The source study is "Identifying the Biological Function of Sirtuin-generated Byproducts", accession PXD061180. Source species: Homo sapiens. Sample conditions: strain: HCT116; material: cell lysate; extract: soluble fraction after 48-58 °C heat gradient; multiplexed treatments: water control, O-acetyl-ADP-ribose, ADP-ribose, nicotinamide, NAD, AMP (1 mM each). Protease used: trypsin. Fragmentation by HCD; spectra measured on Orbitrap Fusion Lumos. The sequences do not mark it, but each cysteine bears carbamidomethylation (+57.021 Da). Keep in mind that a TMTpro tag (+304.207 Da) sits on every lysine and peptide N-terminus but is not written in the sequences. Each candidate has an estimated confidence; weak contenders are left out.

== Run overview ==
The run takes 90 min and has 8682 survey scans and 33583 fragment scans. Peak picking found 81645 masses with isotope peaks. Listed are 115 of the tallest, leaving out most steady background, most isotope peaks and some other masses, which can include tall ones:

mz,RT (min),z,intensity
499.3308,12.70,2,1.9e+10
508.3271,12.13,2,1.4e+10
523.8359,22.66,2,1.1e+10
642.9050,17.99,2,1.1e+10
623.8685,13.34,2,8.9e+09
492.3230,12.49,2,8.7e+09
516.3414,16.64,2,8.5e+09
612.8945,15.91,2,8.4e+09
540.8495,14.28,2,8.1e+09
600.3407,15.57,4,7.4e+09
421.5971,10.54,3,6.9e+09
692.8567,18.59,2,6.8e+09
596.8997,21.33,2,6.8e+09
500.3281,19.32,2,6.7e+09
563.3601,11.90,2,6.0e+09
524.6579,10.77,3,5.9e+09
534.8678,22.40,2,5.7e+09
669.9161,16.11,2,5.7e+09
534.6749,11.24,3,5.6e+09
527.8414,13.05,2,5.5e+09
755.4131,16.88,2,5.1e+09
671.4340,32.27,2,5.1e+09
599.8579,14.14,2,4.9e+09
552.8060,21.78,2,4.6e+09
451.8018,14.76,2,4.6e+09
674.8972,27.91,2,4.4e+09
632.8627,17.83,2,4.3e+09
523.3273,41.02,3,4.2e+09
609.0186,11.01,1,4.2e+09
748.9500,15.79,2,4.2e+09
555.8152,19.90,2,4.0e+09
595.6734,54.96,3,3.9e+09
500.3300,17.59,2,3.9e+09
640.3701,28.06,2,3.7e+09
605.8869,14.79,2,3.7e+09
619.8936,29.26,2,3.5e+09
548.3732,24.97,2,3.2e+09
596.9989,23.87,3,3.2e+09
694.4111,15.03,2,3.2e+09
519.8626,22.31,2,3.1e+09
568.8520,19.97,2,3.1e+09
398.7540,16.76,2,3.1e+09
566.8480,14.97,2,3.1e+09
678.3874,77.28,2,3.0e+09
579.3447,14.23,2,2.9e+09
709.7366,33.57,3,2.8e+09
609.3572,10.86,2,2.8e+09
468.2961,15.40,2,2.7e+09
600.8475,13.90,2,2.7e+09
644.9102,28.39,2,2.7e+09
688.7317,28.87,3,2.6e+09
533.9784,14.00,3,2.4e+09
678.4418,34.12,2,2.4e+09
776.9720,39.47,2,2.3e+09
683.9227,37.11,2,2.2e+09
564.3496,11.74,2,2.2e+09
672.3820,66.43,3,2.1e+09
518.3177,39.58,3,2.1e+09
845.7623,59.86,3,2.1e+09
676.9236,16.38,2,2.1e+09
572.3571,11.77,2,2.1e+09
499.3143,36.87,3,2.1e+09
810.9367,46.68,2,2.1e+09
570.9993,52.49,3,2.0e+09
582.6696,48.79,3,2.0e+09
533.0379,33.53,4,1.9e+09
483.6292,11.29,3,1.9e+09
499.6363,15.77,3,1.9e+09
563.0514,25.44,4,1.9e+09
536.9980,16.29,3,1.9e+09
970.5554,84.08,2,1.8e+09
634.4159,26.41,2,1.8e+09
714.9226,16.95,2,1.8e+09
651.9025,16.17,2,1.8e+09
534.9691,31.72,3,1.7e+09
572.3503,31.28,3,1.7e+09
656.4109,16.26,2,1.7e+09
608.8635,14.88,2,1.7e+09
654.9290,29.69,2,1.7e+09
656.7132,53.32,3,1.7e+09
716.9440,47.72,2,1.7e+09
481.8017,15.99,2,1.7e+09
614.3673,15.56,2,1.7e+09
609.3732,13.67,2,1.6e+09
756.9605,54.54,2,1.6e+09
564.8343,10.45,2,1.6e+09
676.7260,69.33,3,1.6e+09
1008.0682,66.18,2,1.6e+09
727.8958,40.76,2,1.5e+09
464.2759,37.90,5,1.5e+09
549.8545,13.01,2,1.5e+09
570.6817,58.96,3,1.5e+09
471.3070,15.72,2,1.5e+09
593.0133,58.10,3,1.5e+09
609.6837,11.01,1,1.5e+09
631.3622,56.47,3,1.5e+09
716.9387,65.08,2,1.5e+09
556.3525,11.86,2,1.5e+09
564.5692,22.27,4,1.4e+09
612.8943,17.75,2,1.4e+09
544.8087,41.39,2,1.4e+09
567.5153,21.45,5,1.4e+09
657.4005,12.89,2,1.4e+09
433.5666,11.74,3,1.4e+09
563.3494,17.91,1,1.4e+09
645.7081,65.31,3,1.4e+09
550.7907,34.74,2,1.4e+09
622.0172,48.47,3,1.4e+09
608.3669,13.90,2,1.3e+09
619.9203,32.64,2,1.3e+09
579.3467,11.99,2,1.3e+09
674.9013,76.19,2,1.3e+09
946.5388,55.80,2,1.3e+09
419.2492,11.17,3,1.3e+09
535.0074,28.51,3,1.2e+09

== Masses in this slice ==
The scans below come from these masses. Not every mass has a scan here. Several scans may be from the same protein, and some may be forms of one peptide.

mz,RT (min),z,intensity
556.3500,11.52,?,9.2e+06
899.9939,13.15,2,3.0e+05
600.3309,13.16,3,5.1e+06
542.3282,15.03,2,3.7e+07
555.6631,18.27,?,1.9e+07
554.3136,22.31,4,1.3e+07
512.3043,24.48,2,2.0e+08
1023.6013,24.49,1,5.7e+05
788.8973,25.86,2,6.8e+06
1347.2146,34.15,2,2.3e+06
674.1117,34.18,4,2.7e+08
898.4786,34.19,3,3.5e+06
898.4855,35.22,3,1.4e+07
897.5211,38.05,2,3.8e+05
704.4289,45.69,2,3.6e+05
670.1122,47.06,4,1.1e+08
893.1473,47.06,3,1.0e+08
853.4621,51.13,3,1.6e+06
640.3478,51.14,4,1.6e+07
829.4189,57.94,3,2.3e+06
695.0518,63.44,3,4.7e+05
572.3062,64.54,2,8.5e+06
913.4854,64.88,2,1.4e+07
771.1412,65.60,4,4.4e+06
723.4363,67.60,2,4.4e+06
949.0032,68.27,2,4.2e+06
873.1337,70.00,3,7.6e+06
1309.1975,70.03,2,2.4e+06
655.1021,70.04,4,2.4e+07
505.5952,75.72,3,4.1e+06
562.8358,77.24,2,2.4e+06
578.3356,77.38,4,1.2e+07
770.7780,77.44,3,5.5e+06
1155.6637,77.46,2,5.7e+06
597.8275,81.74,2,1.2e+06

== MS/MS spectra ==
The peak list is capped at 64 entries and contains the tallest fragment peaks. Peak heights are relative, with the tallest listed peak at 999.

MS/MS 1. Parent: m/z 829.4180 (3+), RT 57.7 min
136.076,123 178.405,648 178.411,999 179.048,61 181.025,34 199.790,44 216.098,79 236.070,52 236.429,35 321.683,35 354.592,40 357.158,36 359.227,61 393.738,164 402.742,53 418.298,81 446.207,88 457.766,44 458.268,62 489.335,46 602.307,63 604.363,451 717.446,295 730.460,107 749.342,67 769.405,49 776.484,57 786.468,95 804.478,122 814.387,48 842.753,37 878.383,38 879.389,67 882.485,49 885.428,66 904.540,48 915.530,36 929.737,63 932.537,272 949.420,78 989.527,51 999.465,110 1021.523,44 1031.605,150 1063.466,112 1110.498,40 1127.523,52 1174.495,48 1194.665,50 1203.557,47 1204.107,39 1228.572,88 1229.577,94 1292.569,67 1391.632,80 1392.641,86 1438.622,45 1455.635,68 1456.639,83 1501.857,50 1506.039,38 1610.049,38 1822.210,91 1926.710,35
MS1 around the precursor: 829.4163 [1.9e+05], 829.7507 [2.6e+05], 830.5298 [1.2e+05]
Peaks accounted for: 179.048 y1 +C, 236.070 y2 +G, 446.207 y4 +PL, 602.307 y5 +R, 749.342 y6 +M[Oxidation], 878.383 y7 +E, 949.420 y8 +A, 1063.466 y9 +N, 1292.569 y11 +TQ, 1455.635 y12 +Y, 418.298 b1 +I, 489.335 b2 +A, 604.363 b3 +D, 717.446 b4 +I, 804.478 b5 +S, 932.537 b6 +Q, 1031.605 b7 +V, 1194.665 b8 +Y, 814.387 y7-CH4SO, 885.428 y8-CH4SO, 999.465 y9-CH4SO, 1127.523 y10-CH4SO, 1174.495 y10-NH3, 1228.572 y11-CH4SO, 1391.632 y12-CH4SO, 786.468 b5-H2O, 776.484 a5, 904.540 a6, 136.076 imm(Y), 1229.577 y11-CH4SO M+1, 1392.641 y12-CH4SO M+1, 1456.639 y12 M+1
Best candidate: IADISQVYTQNAEM[Oxidation]RPLGC
Chance of being right: 99%
Runners-up: none found

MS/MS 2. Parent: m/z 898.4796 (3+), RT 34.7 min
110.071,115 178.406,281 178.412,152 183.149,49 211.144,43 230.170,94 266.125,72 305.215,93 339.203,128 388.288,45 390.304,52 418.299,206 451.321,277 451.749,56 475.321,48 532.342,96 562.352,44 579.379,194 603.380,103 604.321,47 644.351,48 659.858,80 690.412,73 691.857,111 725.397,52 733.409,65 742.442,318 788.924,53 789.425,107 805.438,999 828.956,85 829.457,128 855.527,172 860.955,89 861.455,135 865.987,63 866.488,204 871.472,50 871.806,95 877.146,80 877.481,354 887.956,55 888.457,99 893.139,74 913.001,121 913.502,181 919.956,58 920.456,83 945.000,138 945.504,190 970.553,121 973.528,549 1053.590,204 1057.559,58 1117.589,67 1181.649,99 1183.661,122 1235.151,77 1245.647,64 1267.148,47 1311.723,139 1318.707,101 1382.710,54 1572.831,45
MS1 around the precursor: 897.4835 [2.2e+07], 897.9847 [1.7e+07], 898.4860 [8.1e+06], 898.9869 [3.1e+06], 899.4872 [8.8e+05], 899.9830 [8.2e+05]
Peaks accounted for: 451.321 y1 +K, 579.379 y2 +Q, 742.442 y3 +Y, 855.527 y4 +I, 970.553 y5 +D, 1117.589 y6 +M[Oxidation], 1245.647 y7 +Q, 1382.710 y8 +H, 691.857 y8²⁺, 860.955 y11²⁺ +PLQ, 945.000 y13²⁺ +PA, 418.299 b1 +L, 475.321 b2 +G, 603.380 b3 +Q, 690.412 b4 +S, 805.438 b5 +D, 973.528 b7 +PA, 1183.661 b9 +PL, 1311.723 b10 +Q, 788.924 b12²⁺ +HQ, 919.956 b14²⁺ +M[Oxidation]D, 562.352 y2-NH3, 1053.590 y6-CH4SO, 1181.649 y7-CH4SO, 1318.707 y8-CH4SO, 659.858 y8-CH4SO²⁺, 828.956 y11-CH4SO²⁺, 887.956 y12-NH3²⁺, 913.001 y13-CH4SO²⁺, 390.304 a1, 877.146 p-CH4SO³⁺, 183.149 int PL-CO, 211.144 int PL, 266.125 int QH, 339.203 int PLQ, 604.321 int PLQHQ, 644.351 int PAPLQH, 110.071 imm(H), 305.215 whole tag, 829.457 y11-CH4SO²⁺ M+1, 861.455 y11²⁺ M+1, 888.457 y12-NH3²⁺ M+1, 913.502 y13-CH4SO²⁺ M+1, 920.456 b14²⁺ M+1, 945.504 y13²⁺ M+1
Best candidate: LGQSDPAPLQHQM[Oxidation]DIYQK
Chance of being right: 99%
Runners-up: none found

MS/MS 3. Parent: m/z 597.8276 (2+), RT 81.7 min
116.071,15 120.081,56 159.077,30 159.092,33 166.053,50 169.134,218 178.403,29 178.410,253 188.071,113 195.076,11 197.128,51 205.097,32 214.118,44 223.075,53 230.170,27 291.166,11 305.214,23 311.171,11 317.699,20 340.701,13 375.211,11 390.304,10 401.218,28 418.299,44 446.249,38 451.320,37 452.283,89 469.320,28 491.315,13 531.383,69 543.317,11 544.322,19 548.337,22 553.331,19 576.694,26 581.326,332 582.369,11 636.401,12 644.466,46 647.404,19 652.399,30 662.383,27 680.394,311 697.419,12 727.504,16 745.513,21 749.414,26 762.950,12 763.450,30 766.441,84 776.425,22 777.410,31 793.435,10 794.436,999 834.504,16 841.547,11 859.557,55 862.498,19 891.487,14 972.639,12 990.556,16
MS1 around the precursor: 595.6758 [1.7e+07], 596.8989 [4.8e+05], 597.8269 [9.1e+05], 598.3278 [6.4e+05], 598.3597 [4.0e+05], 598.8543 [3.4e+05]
Peaks accounted for: 205.097 y1 +W, 401.218 y3 +PV, 452.283 b1 +F, 581.326 b2 +E, 680.394 b3 +V, 794.436 b4 +N, 891.487 b5 +P, 990.556 b6 +V, 662.383 b3-H2O, 776.425 b4-H2O, 777.410 b4-NH3, 553.331 a2, 652.399 a3, 766.441 a4, 169.134 int PV-CO, 197.128 int PV, 214.118 int VN, 311.171 int VNP, 120.081 imm(F), 159.092 imm(W), 305.214 whole tag
Best candidate: FEVNPVW
Chance of being right: 98%
Runners-up: none found

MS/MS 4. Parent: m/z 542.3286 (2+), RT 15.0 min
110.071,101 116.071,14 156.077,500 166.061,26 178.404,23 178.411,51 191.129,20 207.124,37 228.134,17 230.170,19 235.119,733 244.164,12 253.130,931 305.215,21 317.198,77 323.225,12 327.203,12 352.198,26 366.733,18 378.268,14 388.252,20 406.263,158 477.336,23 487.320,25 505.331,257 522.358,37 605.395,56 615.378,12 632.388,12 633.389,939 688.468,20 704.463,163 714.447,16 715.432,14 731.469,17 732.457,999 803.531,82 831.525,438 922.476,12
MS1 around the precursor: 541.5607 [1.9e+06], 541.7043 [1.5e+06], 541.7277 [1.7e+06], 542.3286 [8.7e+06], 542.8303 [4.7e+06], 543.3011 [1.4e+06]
Peaks accounted for: 156.077 y1 +H, 253.130 y2 +P, 352.198 y3 +V, 406.263 b1 +T, 505.331 b2 +V, 633.389 b3 +Q, 732.457 b4 +V, 831.525 b5 +V, 235.119 y2-H2O, 487.320 b2-H2O, 615.378 b3-H2O, 714.447 b4-H2O, 715.432 b4-NH3, 378.268 a1, 477.336 a2, 605.395 a3, 704.463 a4, 803.531 a5, 228.134 int VQ, 327.203 int VQV, 110.071 imm(H), 305.215 whole tag
Best candidate: TVQVVPH
Chance of being right: 99%
Runners-up: none found

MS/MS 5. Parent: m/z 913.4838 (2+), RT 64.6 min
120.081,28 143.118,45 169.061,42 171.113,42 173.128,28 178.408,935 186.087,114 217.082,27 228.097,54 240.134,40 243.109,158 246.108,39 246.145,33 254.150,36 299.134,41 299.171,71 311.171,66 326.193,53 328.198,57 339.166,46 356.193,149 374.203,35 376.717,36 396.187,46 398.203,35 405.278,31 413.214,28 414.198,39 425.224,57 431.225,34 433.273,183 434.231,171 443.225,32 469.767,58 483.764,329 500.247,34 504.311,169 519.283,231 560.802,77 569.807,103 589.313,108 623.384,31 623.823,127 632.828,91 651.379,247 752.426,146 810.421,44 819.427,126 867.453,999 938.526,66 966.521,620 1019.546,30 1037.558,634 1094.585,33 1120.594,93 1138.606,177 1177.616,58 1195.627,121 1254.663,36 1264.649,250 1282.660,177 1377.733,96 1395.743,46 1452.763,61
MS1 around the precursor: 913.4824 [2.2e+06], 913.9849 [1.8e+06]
Peaks accounted for: 246.145 y3 +GLG, 374.203 y4 +Q, 431.225 y5 +G, 433.273 b1 +Q, 504.311 b2 +A, 651.379 b3 +F, 752.426 b4 +T, 867.453 b5 +D, 966.521 b6 +V, 1037.558 b7 +A, 1138.606 b8 +T, 1195.627 b9 +G, 1282.660 b10 +S, 1395.743 b11 +L, 1452.763 b12 +G, 171.113 y2-H2O, 356.193 y4-H2O, 414.198 y5-NH3, 1019.546 b7-H2O, 1120.594 b8-H2O, 1177.616 b9-H2O, 1264.649 b10-H2O, 1377.733 b11-H2O, 405.278 a1, 623.384 a3, 938.526 a6, 1254.663 a10, 186.087 int GQ, 217.082 int TD, 228.097 int TGS-H2O, 243.109 int GQG, 246.108 int TGS, 299.171 int LGQ, 120.081 imm(F)
Best candidate: QAFTDVATGSLGQGLG
Chance of being right: 99%
Runners-up: none found

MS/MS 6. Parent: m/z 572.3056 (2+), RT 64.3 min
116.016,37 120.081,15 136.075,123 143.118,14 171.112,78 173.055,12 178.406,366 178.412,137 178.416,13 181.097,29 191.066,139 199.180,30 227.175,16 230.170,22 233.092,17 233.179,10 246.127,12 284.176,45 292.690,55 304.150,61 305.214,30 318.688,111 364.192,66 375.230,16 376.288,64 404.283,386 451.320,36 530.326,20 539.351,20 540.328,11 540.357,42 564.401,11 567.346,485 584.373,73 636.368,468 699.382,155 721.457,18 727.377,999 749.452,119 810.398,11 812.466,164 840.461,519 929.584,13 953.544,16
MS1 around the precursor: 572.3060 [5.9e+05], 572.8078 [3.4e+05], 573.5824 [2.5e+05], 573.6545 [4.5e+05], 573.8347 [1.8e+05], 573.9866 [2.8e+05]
Peaks accounted for: 191.066 y2 +GD, 304.150 y3 +L, 404.283 b1 +V, 567.346 b2 +Y, 727.377 b3 +C, 840.461 b4 +L, 953.544 b5 +L, 173.055 y2-H2O, 376.288 a1, 539.351 a2, 699.382 a3, 812.466 a4, 143.118 int LG-CO, 171.112 int LG, 199.180 int LL-CO, 227.175 int LL, 136.075 imm(Y), 305.214 whole tag
Best candidate: VYCLLGD
Chance of being right: 95%
Runners-up: none found

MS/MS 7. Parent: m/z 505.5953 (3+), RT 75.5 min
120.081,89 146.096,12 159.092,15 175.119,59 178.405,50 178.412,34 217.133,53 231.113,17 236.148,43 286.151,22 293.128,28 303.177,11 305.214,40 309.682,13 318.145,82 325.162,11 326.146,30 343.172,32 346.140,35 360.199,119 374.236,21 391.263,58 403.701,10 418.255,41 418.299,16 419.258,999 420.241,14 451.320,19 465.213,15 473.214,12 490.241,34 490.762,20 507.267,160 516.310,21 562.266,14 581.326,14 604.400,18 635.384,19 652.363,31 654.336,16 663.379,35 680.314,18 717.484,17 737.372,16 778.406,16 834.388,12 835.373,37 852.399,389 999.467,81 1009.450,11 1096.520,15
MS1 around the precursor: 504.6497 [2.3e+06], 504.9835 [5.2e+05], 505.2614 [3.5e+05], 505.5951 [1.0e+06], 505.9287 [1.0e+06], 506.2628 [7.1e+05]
Peaks accounted for: 175.119 y1 +R, 303.177 y2 +Q, 360.199 y3 +G, 507.267 y4 +F, 654.336 y5 +F, 737.372 y6 +T[Dehydrated], 852.399 y7 +D, 999.467 y8 +F, 1096.520 y9 +P, 419.258 b1 +N, 516.310 b2 +P, 663.379 b3 +F, 778.406 b4 +D, 286.151 y2-NH3, 343.172 y3-NH3, 490.241 y4-NH3, 834.388 y7-H2O, 835.373 y7-NH3, 391.263 a1, 635.384 a3, 231.113 int T[Dehydrated]F, 346.140 int FDT[Dehydrated], 120.081 imm(F), 305.214 whole tag
Best candidate: NPFDT[Dehydrated]FFGQR
Chance of being right: 90%
Runners-up: none found

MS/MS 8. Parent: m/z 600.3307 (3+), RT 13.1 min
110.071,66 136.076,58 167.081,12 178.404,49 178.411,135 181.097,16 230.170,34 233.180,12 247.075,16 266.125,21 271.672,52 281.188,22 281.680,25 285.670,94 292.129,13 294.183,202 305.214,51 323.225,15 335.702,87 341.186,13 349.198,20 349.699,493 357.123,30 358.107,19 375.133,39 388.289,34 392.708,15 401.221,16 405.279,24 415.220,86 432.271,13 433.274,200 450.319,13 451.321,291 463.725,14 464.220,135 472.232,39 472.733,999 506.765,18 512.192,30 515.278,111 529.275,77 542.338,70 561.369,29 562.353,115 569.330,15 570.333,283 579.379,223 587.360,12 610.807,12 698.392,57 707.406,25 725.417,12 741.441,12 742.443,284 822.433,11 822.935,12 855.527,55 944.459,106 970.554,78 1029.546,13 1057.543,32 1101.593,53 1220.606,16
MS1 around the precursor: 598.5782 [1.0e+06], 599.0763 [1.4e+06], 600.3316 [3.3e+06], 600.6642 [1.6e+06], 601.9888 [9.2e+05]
Compared with scan 2, the neutral mass is about 894.45 Da lighter. Recurring here: scan 2's y1, y2, y3, y4 and y5. Moved by the same mass, divided by the ion's charge: that scan's b14²⁺ to 472.733 (b5²⁺ here).
Peaks accounted for: 451.321 y1 +K, 579.379 y2 +Q, 742.443 y3 +Y, 855.527 y4 +I, 970.554 y5 +D, 1101.593 y6 +M, 433.274 b1 +Q, 570.333 b2 +H, 285.670 b2²⁺, 698.392 b3 +Q, 349.699 b3²⁺, 415.220 b4²⁺ +M, 944.459 b5 +D, 472.733 b5²⁺, 1057.543 b6 +I, 529.275 b6²⁺, 1220.606 b7 +Y, 610.807 b7²⁺, 561.369 y2-H2O, 562.353 y2-NH3, 281.680 y2-NH3²⁺, 725.417 y3-NH3, 341.186 b3-NH3²⁺, 463.725 b5-H2O²⁺, 464.220 b5-NH3²⁺, 405.279 a1, 542.338 a2, 1029.546 a6, 247.075 int MD, 266.125 int HQ, 292.129 int YQ, 375.133 int QMD, 512.192 int HQMD, 110.071 imm(H), 136.076 imm(Y), 305.214 whole tag
Best candidate: QHQMDIYQK
Chance of being right: 99%
Runners-up: none found

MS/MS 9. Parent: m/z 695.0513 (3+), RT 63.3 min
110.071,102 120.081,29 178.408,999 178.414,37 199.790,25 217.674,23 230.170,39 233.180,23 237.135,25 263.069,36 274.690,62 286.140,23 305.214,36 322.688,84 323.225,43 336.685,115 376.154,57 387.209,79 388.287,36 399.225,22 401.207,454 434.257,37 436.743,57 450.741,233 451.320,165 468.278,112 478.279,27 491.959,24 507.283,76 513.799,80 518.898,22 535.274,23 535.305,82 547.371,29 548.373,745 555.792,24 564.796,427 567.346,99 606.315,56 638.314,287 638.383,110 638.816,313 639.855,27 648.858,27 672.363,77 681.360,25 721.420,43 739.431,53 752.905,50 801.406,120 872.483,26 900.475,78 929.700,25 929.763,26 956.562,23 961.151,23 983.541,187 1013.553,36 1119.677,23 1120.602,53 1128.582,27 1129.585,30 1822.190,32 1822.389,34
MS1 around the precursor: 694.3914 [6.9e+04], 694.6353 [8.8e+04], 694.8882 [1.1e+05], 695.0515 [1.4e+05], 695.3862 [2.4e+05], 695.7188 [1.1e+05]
Peaks accounted for: 451.320 y1 +K, 548.373 y2 +P, 274.690 y2²⁺, 478.279 y5²⁺ +M[Oxidation]LF, 434.257 b1 +E, 535.305 b2 +T, 672.363 b3 +H, 336.685 b3²⁺, 801.406 b4 +E, 401.207 b4²⁺, 900.475 b5 +V, 450.741 b5²⁺, 1013.553 b6 +L, 507.283 b6²⁺, 1128.582 b7 +D, 564.796 b7²⁺, 638.314 b8²⁺ +M[Oxidation], 1119.677 y7-CH4SO, 555.792 b7-H2O²⁺, 872.483 a5, 263.069 int DM[Oxidation], 376.154 int LDM[Oxidation], 110.071 imm(H), 120.081 imm(F), 305.214 whole tag, 638.816 b8²⁺ M+1, 1129.585 b7 M+1
Best candidate: ETHEVLDM[Oxidation]LFPK
Chance of being right: 99%
Runners-up: none found

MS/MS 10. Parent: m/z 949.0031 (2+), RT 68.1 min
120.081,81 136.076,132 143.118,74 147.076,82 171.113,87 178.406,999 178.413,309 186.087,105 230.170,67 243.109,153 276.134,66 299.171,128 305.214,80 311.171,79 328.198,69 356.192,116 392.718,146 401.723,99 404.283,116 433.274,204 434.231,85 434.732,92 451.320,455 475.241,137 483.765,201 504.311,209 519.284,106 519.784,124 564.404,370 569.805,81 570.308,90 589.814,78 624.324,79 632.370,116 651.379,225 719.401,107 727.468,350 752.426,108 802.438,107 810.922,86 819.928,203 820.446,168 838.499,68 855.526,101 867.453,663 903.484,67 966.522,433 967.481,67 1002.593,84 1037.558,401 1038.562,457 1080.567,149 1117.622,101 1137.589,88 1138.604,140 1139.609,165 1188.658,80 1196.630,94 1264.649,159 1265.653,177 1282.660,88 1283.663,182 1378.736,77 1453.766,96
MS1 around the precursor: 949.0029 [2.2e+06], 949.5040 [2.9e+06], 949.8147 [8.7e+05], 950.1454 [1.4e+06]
Compared with scan 5, this peptide measures about 71.04 Da heavier. Recurring here: scan 5's b2, b3, b4, b5, b6, b7, b8 and b10.
Peaks accounted for: 147.076 y2 +GA, 433.274 b1 +Q, 504.311 b2 +A, 651.379 b3 +F, 752.426 b4 +T, 867.453 b5 +D, 966.522 b6 +V, 1037.558 b7 +A, 1138.604 b8 +T, 1282.660 b10 +GS, 299.171 y4-H2O, 1264.649 b10-H2O, 243.109 int GQG, 356.192 int LGQG, 120.081 imm(F), 305.214 whole tag, 1038.562 b7 M+1, 1139.609 b8 M+1, 1265.653 b10-H2O M+1
Best candidate: QAFTDVATGSLGQGLGA
Chance of being right: 99%
Runners-up: none found

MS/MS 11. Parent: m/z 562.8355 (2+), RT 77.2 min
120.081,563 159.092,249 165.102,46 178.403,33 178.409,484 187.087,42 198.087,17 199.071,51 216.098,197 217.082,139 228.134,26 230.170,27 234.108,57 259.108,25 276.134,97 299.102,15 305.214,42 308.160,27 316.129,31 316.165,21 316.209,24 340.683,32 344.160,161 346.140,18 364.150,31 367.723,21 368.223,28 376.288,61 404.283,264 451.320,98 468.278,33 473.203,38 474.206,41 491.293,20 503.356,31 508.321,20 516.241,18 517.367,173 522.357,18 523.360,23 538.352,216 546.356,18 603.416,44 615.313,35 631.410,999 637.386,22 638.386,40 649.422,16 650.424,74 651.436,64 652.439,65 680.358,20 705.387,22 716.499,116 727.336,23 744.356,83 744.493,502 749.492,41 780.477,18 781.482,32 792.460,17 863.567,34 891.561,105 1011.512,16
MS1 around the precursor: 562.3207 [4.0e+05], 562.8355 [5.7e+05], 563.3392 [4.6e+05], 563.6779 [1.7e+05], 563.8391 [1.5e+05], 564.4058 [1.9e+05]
Peaks accounted for: none made
Best candidate: unknown

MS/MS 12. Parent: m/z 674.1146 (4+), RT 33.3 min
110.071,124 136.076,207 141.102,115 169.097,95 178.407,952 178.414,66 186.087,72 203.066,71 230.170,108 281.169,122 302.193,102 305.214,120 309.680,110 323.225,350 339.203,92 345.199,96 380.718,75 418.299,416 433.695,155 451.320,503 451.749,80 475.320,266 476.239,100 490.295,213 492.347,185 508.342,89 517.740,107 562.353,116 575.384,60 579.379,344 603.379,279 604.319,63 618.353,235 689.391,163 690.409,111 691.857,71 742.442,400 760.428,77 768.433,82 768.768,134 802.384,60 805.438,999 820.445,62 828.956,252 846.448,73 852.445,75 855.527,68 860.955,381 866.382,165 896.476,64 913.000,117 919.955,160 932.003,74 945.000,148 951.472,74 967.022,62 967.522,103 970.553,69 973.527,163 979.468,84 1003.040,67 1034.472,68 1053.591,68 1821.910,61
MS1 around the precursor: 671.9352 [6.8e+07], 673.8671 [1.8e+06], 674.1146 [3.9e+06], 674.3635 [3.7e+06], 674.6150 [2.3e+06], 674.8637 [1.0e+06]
Same neutral mass as scan 2, at another charge. Recurring here: that scan's y1, y2, y3, y4, y5, y8²⁺, y11²⁺ and y13²⁺.
Peaks accounted for: 451.320 y1 +K, 579.379 y2 +Q, 742.442 y3 +Y, 855.527 y4 +I, 970.553 y5 +D, 691.857 y8²⁺ +HQM[Oxidation], 860.955 y11²⁺ +PLQ, 896.476 y12²⁺ +A, 945.000 y13²⁺ +P, 418.299 b1 +L, 475.320 b2 +G, 603.379 b3 +Q, 690.409 b4 +S, 805.438 b5 +D, 973.527 b7 +PA, 919.955 b14²⁺, 562.353 y2-NH3, 1053.591 y6-CH4SO, 828.956 y11-CH4SO²⁺, 852.445 y11-NH3²⁺, 913.000 y13-CH4SO²⁺, 575.384 a3, 141.102 int PA-CO, 169.097 int PA, 186.087 int GQ, 203.066 int SD, 339.203 int PLQ, 604.319 int PLQHQ, 110.071 imm(H), 136.076 imm(Y), 305.214 whole tag
Best candidate: LGQSDPAPLQHQM[Oxidation]DIYQK
Chance of being right: 90%
Runners-up: none found

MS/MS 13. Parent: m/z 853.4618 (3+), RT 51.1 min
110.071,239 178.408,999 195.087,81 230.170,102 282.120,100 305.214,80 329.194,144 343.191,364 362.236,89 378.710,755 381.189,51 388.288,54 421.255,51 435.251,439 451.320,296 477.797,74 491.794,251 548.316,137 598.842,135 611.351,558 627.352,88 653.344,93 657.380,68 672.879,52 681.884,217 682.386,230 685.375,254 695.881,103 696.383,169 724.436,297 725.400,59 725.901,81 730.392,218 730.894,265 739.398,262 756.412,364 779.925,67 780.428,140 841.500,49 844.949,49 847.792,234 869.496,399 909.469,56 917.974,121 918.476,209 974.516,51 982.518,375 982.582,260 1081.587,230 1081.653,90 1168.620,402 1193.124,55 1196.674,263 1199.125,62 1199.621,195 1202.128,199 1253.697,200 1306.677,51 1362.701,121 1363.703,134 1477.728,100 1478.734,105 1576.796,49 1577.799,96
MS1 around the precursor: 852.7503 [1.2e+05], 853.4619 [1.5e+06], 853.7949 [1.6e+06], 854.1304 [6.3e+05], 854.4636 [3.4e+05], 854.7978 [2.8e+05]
Peaks accounted for: 451.320 y1 +K, 611.351 y2 +C, 724.436 y3 +L, 982.518 y5 +EE, 1081.587 y6 +V, 1168.620 y7 +S, 653.344 y8²⁺ +H, 1362.701 y9 +G, 1477.728 y10 +D, 1576.796 y11 +V, 362.236 b1 +G, 548.316 b2 +W, 685.375 b3 +H, 343.191 b3²⁺, 756.412 b4 +A, 378.710 b4²⁺, 869.496 b5 +I, 435.251 b5²⁺, 982.582 b6 +I, 491.794 b6²⁺, 1081.653 b7 +V, 1196.674 b8 +D, 598.842 b8²⁺, 1253.697 b9 +G, 627.352 b9²⁺, 695.881 b10²⁺ +H, 739.398 b11²⁺ +S, 917.974 b14²⁺ +VEE, 974.516 b15²⁺ +L, 730.392 b11-H2O²⁺, 779.925 b12-H2O²⁺, 657.380 a3, 841.500 a5, 847.792 p-NH3³⁺, 195.087 int GH, 282.120 int GHS, 381.189 int GHSV, 110.071 imm(H), 305.214 whole tag, 696.383 b10²⁺ M+1, 730.894 b11-H2O²⁺ M+1, 918.476 b14²⁺ M+1, 1363.703 y9 M+1, 1478.734 y10 M+1
Best candidate: GWHAIIVDGHSVEELCK
Chance of being right: 99%
Runners-up: none found

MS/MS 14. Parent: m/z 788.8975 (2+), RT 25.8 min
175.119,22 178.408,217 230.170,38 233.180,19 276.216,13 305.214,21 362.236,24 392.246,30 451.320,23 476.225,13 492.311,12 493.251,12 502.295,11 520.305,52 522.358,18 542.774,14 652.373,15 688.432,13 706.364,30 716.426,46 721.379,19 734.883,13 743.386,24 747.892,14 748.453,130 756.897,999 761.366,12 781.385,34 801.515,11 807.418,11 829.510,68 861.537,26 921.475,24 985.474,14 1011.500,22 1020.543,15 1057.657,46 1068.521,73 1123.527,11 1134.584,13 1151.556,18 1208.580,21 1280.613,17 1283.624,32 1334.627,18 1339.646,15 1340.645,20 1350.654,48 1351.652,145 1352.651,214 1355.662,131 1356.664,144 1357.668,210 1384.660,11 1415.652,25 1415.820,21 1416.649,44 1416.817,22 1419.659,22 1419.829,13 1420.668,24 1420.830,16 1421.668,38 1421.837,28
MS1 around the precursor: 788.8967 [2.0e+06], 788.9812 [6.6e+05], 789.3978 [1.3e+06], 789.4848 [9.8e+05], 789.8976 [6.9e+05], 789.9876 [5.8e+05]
Peaks accounted for: 175.119 y1 +R, 493.251 y4 +NFG, 706.364 y6 +NV, 807.418 y7 +T, 1011.500 y9 +GF, 1068.521 y10 +G, 362.236 b1 +G, 985.474 b7, 476.225 y4-NH3, 1151.556 y11-CH4SO, 502.295 b3-CH4SO, 921.475 b7-CH4SO, 1020.543 b8-CH4SO, 1134.584 b9-CH4SO, 1384.660 b11-H2O, 756.897 p-CH4SO²⁺, 305.214 whole tag
Best candidate: GM[Oxidation]GGFTNVNFGR
Chance of being right: 90%
Runners-up: none found

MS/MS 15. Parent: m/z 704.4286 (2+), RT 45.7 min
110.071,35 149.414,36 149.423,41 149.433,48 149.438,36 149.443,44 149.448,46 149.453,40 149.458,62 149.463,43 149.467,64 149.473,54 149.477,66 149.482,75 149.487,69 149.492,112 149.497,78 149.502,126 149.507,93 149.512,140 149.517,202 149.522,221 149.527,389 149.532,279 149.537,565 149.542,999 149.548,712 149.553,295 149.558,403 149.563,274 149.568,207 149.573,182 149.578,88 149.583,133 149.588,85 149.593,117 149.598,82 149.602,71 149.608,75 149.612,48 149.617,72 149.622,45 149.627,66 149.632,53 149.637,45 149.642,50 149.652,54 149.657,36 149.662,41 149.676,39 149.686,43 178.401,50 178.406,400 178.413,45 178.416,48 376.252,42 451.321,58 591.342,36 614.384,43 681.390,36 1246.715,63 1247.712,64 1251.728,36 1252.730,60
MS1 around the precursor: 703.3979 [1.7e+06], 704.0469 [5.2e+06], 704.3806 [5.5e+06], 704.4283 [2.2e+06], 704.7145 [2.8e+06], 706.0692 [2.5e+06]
Peaks accounted for: 451.321 y1 +K, 614.384 y2 +Y, 376.252 b1 +A, 681.390 b4 +FAS
Best candidate: AFASIYK
Chance of being right: 40%
Runners-up: none found

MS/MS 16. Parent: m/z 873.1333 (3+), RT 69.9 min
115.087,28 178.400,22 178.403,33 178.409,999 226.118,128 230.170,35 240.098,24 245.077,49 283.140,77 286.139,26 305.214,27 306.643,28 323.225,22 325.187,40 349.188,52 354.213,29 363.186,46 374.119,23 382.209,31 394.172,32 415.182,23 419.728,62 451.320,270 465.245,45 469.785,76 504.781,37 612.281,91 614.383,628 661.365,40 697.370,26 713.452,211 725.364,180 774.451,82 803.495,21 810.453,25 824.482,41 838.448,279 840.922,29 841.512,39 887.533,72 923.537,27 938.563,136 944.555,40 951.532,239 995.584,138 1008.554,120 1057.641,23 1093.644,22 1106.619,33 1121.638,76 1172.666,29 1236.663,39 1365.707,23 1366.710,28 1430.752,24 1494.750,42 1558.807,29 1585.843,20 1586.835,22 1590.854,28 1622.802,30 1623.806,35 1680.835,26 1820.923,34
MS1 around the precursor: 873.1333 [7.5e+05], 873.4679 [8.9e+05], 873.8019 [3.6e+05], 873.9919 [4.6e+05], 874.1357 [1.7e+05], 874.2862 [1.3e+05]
Peaks accounted for: 451.320 y1 +K, 614.383 y2 +Y, 713.452 y3 +V, 841.512 y4 +Q, 938.563 y5 +P, 469.785 y5²⁺, 995.584 y6 +G, 465.245 b1 +C, 612.281 b2 +M[Oxidation], 725.364 b3 +I, 838.448 b4 +L, 951.532 b5 +I, 1008.554 b6 +G, 1121.638 b7 +I, 1236.663 b8 +D, 1365.707 b9 +E, 1494.750 b10 +E, 1622.802 b11 +Q, 824.482 y4-NH3, 1106.619 y7-NH3, 661.365 b3-CH4SO, 774.451 b4-CH4SO, 887.533 b5-CH4SO, 944.555 b6-CH4SO, 1057.641 b7-CH4SO, 1172.666 b8-CH4SO, 1430.752 b10-CH4SO, 1558.807 b11-CH4SO, 697.370 a3, 810.453 a4, 923.537 a5, 1093.644 a7, 226.118 int PQ, 245.077 int DE, 283.140 int QGP, 286.139 int GID, 325.187 int PQV, 374.119 int DEE, 382.209 int GPQV, 415.182 int GIDE, 305.214 whole tag, 1366.710 b9 M+1, 1623.806 b11 M+1
Best candidate: CM[Oxidation]ILIGIDEEQGPQVYK
Chance of being right: 99%
Runners-up: none found

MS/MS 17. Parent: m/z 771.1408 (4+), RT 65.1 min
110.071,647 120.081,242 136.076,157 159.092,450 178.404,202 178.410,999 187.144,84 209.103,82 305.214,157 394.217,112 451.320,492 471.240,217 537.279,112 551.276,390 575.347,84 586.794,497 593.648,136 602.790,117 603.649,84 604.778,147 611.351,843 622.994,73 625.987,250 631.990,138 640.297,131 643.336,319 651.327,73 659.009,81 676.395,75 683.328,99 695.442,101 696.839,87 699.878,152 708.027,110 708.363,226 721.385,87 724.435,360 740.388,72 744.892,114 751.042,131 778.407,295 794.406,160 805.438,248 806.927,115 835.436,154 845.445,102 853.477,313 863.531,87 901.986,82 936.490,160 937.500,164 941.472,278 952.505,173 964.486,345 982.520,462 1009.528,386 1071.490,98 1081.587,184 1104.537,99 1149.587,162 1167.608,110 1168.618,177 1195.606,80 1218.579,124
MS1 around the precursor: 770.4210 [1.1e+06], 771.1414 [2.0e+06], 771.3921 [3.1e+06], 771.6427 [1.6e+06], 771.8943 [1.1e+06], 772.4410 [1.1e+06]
Relative to scan 13, the neutral mass is about 523.17 Da heavier. Recurring here: that scan's y1, y2, y3, y5, y6 and y7. Shifted by that mass, divided by the ion's charge: scan 13's b2 to 1071.490 (b6 here), b3²⁺ to 604.778 (b7²⁺ here), b4²⁺ to 640.297 (b8²⁺ here), b5²⁺ to 696.839 (b9²⁺ here).
Peaks accounted for: 451.320 y1 +K, 611.351 y2 +C, 724.435 y3 +L, 853.477 y4 +E, 982.520 y5 +E, 1081.587 y6 +V, 1168.618 y7 +S, 845.445 y12²⁺, 901.986 y13²⁺ +I, 937.500 y14²⁺ +A, 1071.490 b6, 604.778 b7²⁺ +H, 640.297 b8²⁺ +A, 696.839 b9²⁺ +I, 110.071 imm(H), 120.081 imm(F), 159.092 imm(W), 305.214 whole tag
Best candidate: CEAFGW[Oxidation]HAIIVDGHSVEELCK
Chance of being right: 70%
Runners-up: none found

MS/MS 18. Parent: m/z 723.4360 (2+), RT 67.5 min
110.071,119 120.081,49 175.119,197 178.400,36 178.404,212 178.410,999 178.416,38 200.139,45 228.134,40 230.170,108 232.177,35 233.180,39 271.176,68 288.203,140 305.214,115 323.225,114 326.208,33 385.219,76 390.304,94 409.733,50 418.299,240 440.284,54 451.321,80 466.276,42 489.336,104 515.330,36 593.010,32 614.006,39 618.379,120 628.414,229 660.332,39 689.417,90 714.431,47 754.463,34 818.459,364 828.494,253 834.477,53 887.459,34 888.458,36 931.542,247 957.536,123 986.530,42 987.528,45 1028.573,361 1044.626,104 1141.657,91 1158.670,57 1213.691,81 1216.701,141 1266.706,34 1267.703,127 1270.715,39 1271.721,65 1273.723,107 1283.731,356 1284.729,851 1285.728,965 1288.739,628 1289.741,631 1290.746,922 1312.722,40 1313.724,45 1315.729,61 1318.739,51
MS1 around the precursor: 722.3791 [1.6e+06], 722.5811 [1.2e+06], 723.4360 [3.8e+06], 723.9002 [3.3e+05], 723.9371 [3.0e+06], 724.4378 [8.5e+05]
Peaks accounted for: 175.119 y1 +R, 288.203 y2 +L, 515.330 y4 +LN, 628.414 y5 +L, 828.494 y7 +AE, 957.536 y8 +E, 1028.573 y9 +A, 418.299 b1 +L, 489.336 b2 +A, 618.379 b3 +E, 689.417 b4 +A, 818.459 b5 +E, 931.542 b6 +L, 1044.626 b7 +L, 1158.670 b8 +N, 271.176 y2-NH3, 385.219 y3-NH3, 390.304 a1, 714.431 p-H2O²⁺, 305.214 whole tag
Best candidate: LAEAELLNLR
Chance of being right: 99%
Runners-up: none found

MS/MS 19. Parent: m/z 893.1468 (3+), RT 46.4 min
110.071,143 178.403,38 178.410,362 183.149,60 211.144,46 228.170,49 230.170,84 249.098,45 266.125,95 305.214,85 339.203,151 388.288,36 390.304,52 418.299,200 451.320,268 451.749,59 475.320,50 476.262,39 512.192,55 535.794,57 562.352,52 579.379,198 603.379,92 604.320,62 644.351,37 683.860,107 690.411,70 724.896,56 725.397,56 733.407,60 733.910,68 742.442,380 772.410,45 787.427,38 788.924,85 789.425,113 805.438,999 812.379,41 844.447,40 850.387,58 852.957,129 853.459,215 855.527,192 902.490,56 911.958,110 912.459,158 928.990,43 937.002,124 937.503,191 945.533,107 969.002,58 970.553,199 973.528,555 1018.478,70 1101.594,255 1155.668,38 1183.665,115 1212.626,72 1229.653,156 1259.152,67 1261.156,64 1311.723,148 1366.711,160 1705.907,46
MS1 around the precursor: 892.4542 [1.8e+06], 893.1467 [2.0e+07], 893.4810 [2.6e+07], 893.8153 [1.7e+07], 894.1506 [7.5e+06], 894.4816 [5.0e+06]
Against scan 2, the neutral mass is about 16.00 Da lighter. Recurring here: that scan's b9, b10, b12²⁺, y1, y2, y3, y4 and y5. Shifted by that mass, divided by the ion's charge: scan 2's b14²⁺ to 911.958, y6 to 1101.594, y7 to 1229.653, y8 to 1366.711, y8²⁺ to 683.860.
Peaks accounted for: 451.320 y1 +K, 579.379 y2 +Q, 742.442 y3 +Y, 855.527 y4 +I, 970.553 y5 +D, 1101.594 y6 +M, 1229.653 y7 +Q, 1366.711 y8 +H, 683.860 y8²⁺, 852.957 y11²⁺ +PLQ, 937.002 y13²⁺ +PA, 418.299 b1 +L, 475.320 b2 +G, 603.379 b3 +Q, 690.411 b4 +S, 805.438 b5 +D, 902.490 b6 +P, 973.528 b7 +A, 1183.665 b9 +PL, 1311.723 b10 +Q, 724.896 b11²⁺ +H, 788.924 b12²⁺ +Q, 911.958 b14²⁺ +MD, 562.352 y2-NH3, 1212.626 y7-NH3, 844.447 y11-NH3²⁺, 787.427 b5-H2O, 390.304 a1, 945.533 a7, 1155.668 a9, 183.149 int PL-CO, 211.144 int PL, 266.125 int QH, 339.203 int PLQ, 476.262 int PLQH, 512.192 int HQMD, 604.320 int PLQHQ, 644.351 int PAPLQH, 110.071 imm(H), 305.214 whole tag, 725.397 b11²⁺ M+1, 789.425 b12²⁺ M+1, 853.459 y11²⁺ M+1, 912.459 b14²⁺ M+1, 937.503 y13²⁺ M+1
Best candidate: LGQSDPAPLQHQMDIYQK
Chance of being right: 99%
Runners-up: none found

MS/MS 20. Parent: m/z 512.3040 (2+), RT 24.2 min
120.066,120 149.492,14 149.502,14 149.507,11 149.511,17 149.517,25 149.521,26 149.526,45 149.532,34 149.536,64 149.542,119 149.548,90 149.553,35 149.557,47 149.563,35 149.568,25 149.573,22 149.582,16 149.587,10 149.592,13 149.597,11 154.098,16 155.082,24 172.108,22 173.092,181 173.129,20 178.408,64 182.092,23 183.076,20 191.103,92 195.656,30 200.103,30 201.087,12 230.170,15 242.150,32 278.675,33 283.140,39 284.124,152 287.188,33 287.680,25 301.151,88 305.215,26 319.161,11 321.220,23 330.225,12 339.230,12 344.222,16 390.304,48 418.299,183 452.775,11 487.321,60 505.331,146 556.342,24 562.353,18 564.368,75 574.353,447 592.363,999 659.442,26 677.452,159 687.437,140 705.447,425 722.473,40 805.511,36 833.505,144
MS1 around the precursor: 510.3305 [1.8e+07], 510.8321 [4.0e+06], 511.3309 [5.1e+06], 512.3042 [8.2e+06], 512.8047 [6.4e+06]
Peaks accounted for: 120.066 y1 +T, 191.103 y2 +A, 319.161 y3 +Q, 418.299 b1 +I, 505.331 b2 +S, 592.363 b3 +S, 705.447 b4 +I, 833.505 b5 +Q, 173.092 y2-H2O, 301.151 y3-H2O, 487.321 b2-H2O, 574.353 b3-H2O, 687.437 b4-H2O, 390.304 a1, 564.368 a3, 677.452 a4, 805.511 a5, 172.108 int QA-CO, 200.103 int QA, 242.150 int IQ, 305.215 whole tag
Best candidate: ISSIQAT
Chance of being right: 98%
Runners-up: none found

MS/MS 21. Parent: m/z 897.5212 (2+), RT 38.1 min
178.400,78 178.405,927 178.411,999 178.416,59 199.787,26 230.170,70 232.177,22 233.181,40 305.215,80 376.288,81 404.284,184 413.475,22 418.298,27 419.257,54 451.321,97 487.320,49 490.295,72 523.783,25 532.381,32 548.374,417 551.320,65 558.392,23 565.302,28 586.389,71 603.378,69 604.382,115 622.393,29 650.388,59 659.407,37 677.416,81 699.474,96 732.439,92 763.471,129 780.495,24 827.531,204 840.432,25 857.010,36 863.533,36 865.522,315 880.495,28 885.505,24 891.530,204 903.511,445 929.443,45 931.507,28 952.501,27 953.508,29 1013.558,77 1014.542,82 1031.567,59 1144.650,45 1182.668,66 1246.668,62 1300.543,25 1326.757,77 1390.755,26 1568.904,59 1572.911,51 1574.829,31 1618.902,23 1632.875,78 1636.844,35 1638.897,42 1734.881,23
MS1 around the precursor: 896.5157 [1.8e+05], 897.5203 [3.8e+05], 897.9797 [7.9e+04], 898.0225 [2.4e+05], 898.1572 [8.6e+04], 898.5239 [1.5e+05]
Peaks accounted for: 451.321 y1 +K, 548.374 y2 +P, 677.416 y3 +E, 903.511 y5 +PE, 1031.567 y6 +Q, 1144.650 y7 +L, 1390.755 y9 +M[Oxidation]V, 404.284 b1 +V, 551.320 b2 +M[Oxidation], 650.388 b3 +V, 763.471 b4 +L, 891.530 b5 +Q, 1246.668 b8 +PEE, 659.407 y3-H2O, 885.505 y5-H2O, 1013.558 y6-H2O, 1014.542 y6-NH3, 1326.757 y9-CH4SO, 487.320 b2-CH4SO, 586.389 b3-CH4SO, 699.474 b4-CH4SO, 827.531 b5-CH4SO, 1182.668 b8-CH4SO, 376.288 a1, 622.393 a3, 863.533 a5, 865.522 p-CH4SO²⁺, 305.215 whole tag
Best candidate: VM[Oxidation]VLQPEEPK
Chance of being right: 99%
Runners-up: none found

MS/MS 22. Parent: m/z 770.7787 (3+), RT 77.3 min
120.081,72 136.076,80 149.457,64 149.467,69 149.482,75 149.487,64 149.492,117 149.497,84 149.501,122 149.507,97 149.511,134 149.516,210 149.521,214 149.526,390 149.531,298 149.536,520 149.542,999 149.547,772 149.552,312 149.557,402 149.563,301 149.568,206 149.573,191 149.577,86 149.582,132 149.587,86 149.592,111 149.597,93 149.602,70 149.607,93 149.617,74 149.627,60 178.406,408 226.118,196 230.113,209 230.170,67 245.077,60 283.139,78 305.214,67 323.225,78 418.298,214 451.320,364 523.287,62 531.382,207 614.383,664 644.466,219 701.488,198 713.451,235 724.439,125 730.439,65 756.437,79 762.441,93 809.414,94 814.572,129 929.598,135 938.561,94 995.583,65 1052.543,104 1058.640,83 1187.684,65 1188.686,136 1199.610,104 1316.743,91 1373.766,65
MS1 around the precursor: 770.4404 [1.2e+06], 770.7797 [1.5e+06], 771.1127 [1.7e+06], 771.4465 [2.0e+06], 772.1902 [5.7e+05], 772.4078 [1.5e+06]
Compared with scan 16, this peptide measures about 307.06 Da lighter. The peaks in common include scan 16's y1, y2, y3, y5 and y6. Shifted by that mass: that scan's b3 to 418.298 (b1 here), b4 to 531.382 (b2 here), b5 to 644.466 (b3 here), b6 to 701.488 (b4 here), b7 to 814.572 (b5 here).
Peaks accounted for: 451.320 y1 +K, 614.383 y2 +Y, 713.451 y3 +V, 938.561 y5 +PQ, 995.583 y6 +G, 418.298 b1 +I, 531.382 b2 +L, 644.466 b3 +I, 701.488 b4 +G, 814.572 b5 +I, 929.598 b6 +D, 1058.640 b7 +E, 1187.684 b8 +E, 283.139 int QGP, 136.076 imm(Y), 305.214 whole tag
Best candidate: ILIGIDEEQGPQVYK
Chance of being right: 99%
Runners-up: none found

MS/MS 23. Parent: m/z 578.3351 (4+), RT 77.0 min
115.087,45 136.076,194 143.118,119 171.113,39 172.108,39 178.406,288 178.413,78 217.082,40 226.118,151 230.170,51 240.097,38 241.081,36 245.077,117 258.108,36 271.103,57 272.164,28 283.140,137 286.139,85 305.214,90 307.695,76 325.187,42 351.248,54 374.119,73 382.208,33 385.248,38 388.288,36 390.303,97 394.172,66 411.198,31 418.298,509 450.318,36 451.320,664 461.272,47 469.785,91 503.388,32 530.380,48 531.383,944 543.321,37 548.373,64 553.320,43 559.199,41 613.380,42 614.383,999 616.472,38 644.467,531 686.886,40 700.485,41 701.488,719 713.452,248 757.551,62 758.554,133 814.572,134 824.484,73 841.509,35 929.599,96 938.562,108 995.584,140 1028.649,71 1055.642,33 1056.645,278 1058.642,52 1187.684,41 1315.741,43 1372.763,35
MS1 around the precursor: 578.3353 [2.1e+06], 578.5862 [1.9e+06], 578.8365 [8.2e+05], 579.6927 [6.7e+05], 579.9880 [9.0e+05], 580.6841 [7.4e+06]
Same neutral mass as scan 22, at another charge and at about the same time. Shared peaks include that scan's b6, b7, b8, y1, y2, y3, y5 and y6.
Peaks accounted for: 451.320 y1 +K, 614.383 y2 +Y, 307.695 y2²⁺, 713.452 y3 +V, 841.509 y4 +Q, 938.562 y5 +P, 469.785 y5²⁺, 995.584 y6 +G, 418.298 b1 +I, 531.383 b2 +L, 644.467 b3 +I, 701.488 b4 +G, 814.572 b5 +I, 929.599 b6 +D, 1058.642 b7 +E, 1187.684 b8 +E, 1315.741 b9 +Q, 1372.763 b10 +G, 824.484 y4-NH3, 461.272 y5-NH3²⁺, 390.303 a1, 503.388 a2, 616.472 a3, 143.118 int IG-CO, 171.113 int IG, 217.082 int DE-CO, 226.118 int PQ, 240.097 int EQ-H2O, 245.077 int DE, 258.108 int EQ, 283.140 int QGP, 286.139 int GID, 325.187 int PQV, 374.119 int DEE, 382.208 int GPQV, 411.198 int QGPQ, 136.076 imm(Y), 305.214 whole tag
Best candidate: ILIGIDEEQGPQVYK
Chance of being right: 99%
Runners-up: none found

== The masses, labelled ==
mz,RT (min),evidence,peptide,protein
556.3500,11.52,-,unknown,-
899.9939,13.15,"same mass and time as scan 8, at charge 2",QHQMDIYQK,TKT
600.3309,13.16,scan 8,QHQMDIYQK,TKT
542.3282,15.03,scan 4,TVQVVPH,CTPS1 (or a close relative)
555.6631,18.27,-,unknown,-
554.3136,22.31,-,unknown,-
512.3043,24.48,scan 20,ISSIQAT,TKT (or a close relative)
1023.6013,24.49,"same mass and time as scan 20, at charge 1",ISSIQAT,TKT (or a close relative)
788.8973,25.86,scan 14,GM[Oxidation]GGFTNVNFGR,DNAJB1
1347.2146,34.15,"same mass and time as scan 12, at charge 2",LGQSDPAPLQHQM[Oxidation]DIYQK,TKT
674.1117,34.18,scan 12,LGQSDPAPLQHQM[Oxidation]DIYQK,TKT
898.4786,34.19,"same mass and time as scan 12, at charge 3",LGQSDPAPLQHQM[Oxidation]DIYQK,TKT
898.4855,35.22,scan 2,LGQSDPAPLQHQM[Oxidation]DIYQK,TKT
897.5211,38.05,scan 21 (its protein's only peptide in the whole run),VM[Oxidation]VLQPEEPK,CLSTN1 (rests on one peptide)
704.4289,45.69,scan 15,AFASIYK (only a guess),"TKT, if the peptide is right"
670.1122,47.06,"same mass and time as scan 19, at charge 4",LGQSDPAPLQHQMDIYQK,TKT
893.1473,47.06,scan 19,LGQSDPAPLQHQMDIYQK,TKT
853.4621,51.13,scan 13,GWHAIIVDGHSVEELCK,TKT
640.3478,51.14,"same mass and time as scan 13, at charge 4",GWHAIIVDGHSVEELCK,TKT
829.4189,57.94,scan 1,IADISQVYTQNAEM[Oxidation]RPLGC,PSMA6
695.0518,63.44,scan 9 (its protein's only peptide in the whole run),ETHEVLDM[Oxidation]LFPK,RUSF1 (rests on one peptide)
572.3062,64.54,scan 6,VYCLLGD,TKT (or a close relative)
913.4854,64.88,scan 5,QAFTDVATGSLGQGLG,TKT
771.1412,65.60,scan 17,CEAFGW[Oxidation]HAIIVDGHSVEELCK (uncertain),"TKT, if the peptide is right"
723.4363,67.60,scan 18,LAEAELLNLR,TKT
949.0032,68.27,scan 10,QAFTDVATGSLGQGLGA,TKT
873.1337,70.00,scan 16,CM[Oxidation]ILIGIDEEQGPQVYK,PSMA6
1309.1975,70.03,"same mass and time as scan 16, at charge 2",CM[Oxidation]ILIGIDEEQGPQVYK,PSMA6
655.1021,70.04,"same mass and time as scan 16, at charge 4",CM[Oxidation]ILIGIDEEQGPQVYK,PSMA6
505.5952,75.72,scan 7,NPFDT[Dehydrated]FFGQR,DNAJB1
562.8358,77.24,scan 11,unknown,-
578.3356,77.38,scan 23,ILIGIDEEQGPQVYK,PSMA6
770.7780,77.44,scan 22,ILIGIDEEQGPQVYK,PSMA6
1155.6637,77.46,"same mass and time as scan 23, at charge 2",ILIGIDEEQGPQVYK,PSMA6
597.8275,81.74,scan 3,FEVNPVW,CTPS1

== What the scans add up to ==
- Scans 1, 16, 22 and 23: 3 peptides of Proteasome subunit alpha type-6 (PSMA6, P60900). These scans cover residues 118-153 of its 246 residues.
- Scans 2, 5, 6, 8, 10, 12, 13, 18, 19 and 20: 8 peptides of Transketolase (TKT, P29401). These scans cover residues 24-30, 92-101, 115-131, 149-155, 187-204 and 210-226 of its 623 residues. 2 of the peptides could also come from a close relative. Scans 15 and 17 may belong here too.
- Scans 3 and 4: 2 peptides of CTP synthase 1 (CTPS1, P17812). These scans cover residues 110-116 and 482-488 of its 591 residues. 1 of the peptides could also come from a close relative.
- Scans 7 and 14: 2 peptides of DnaJ homolog subfamily B member 1 (DNAJB1, P25685). These scans cover residues 110-119 and 137-148 of its 340 residues.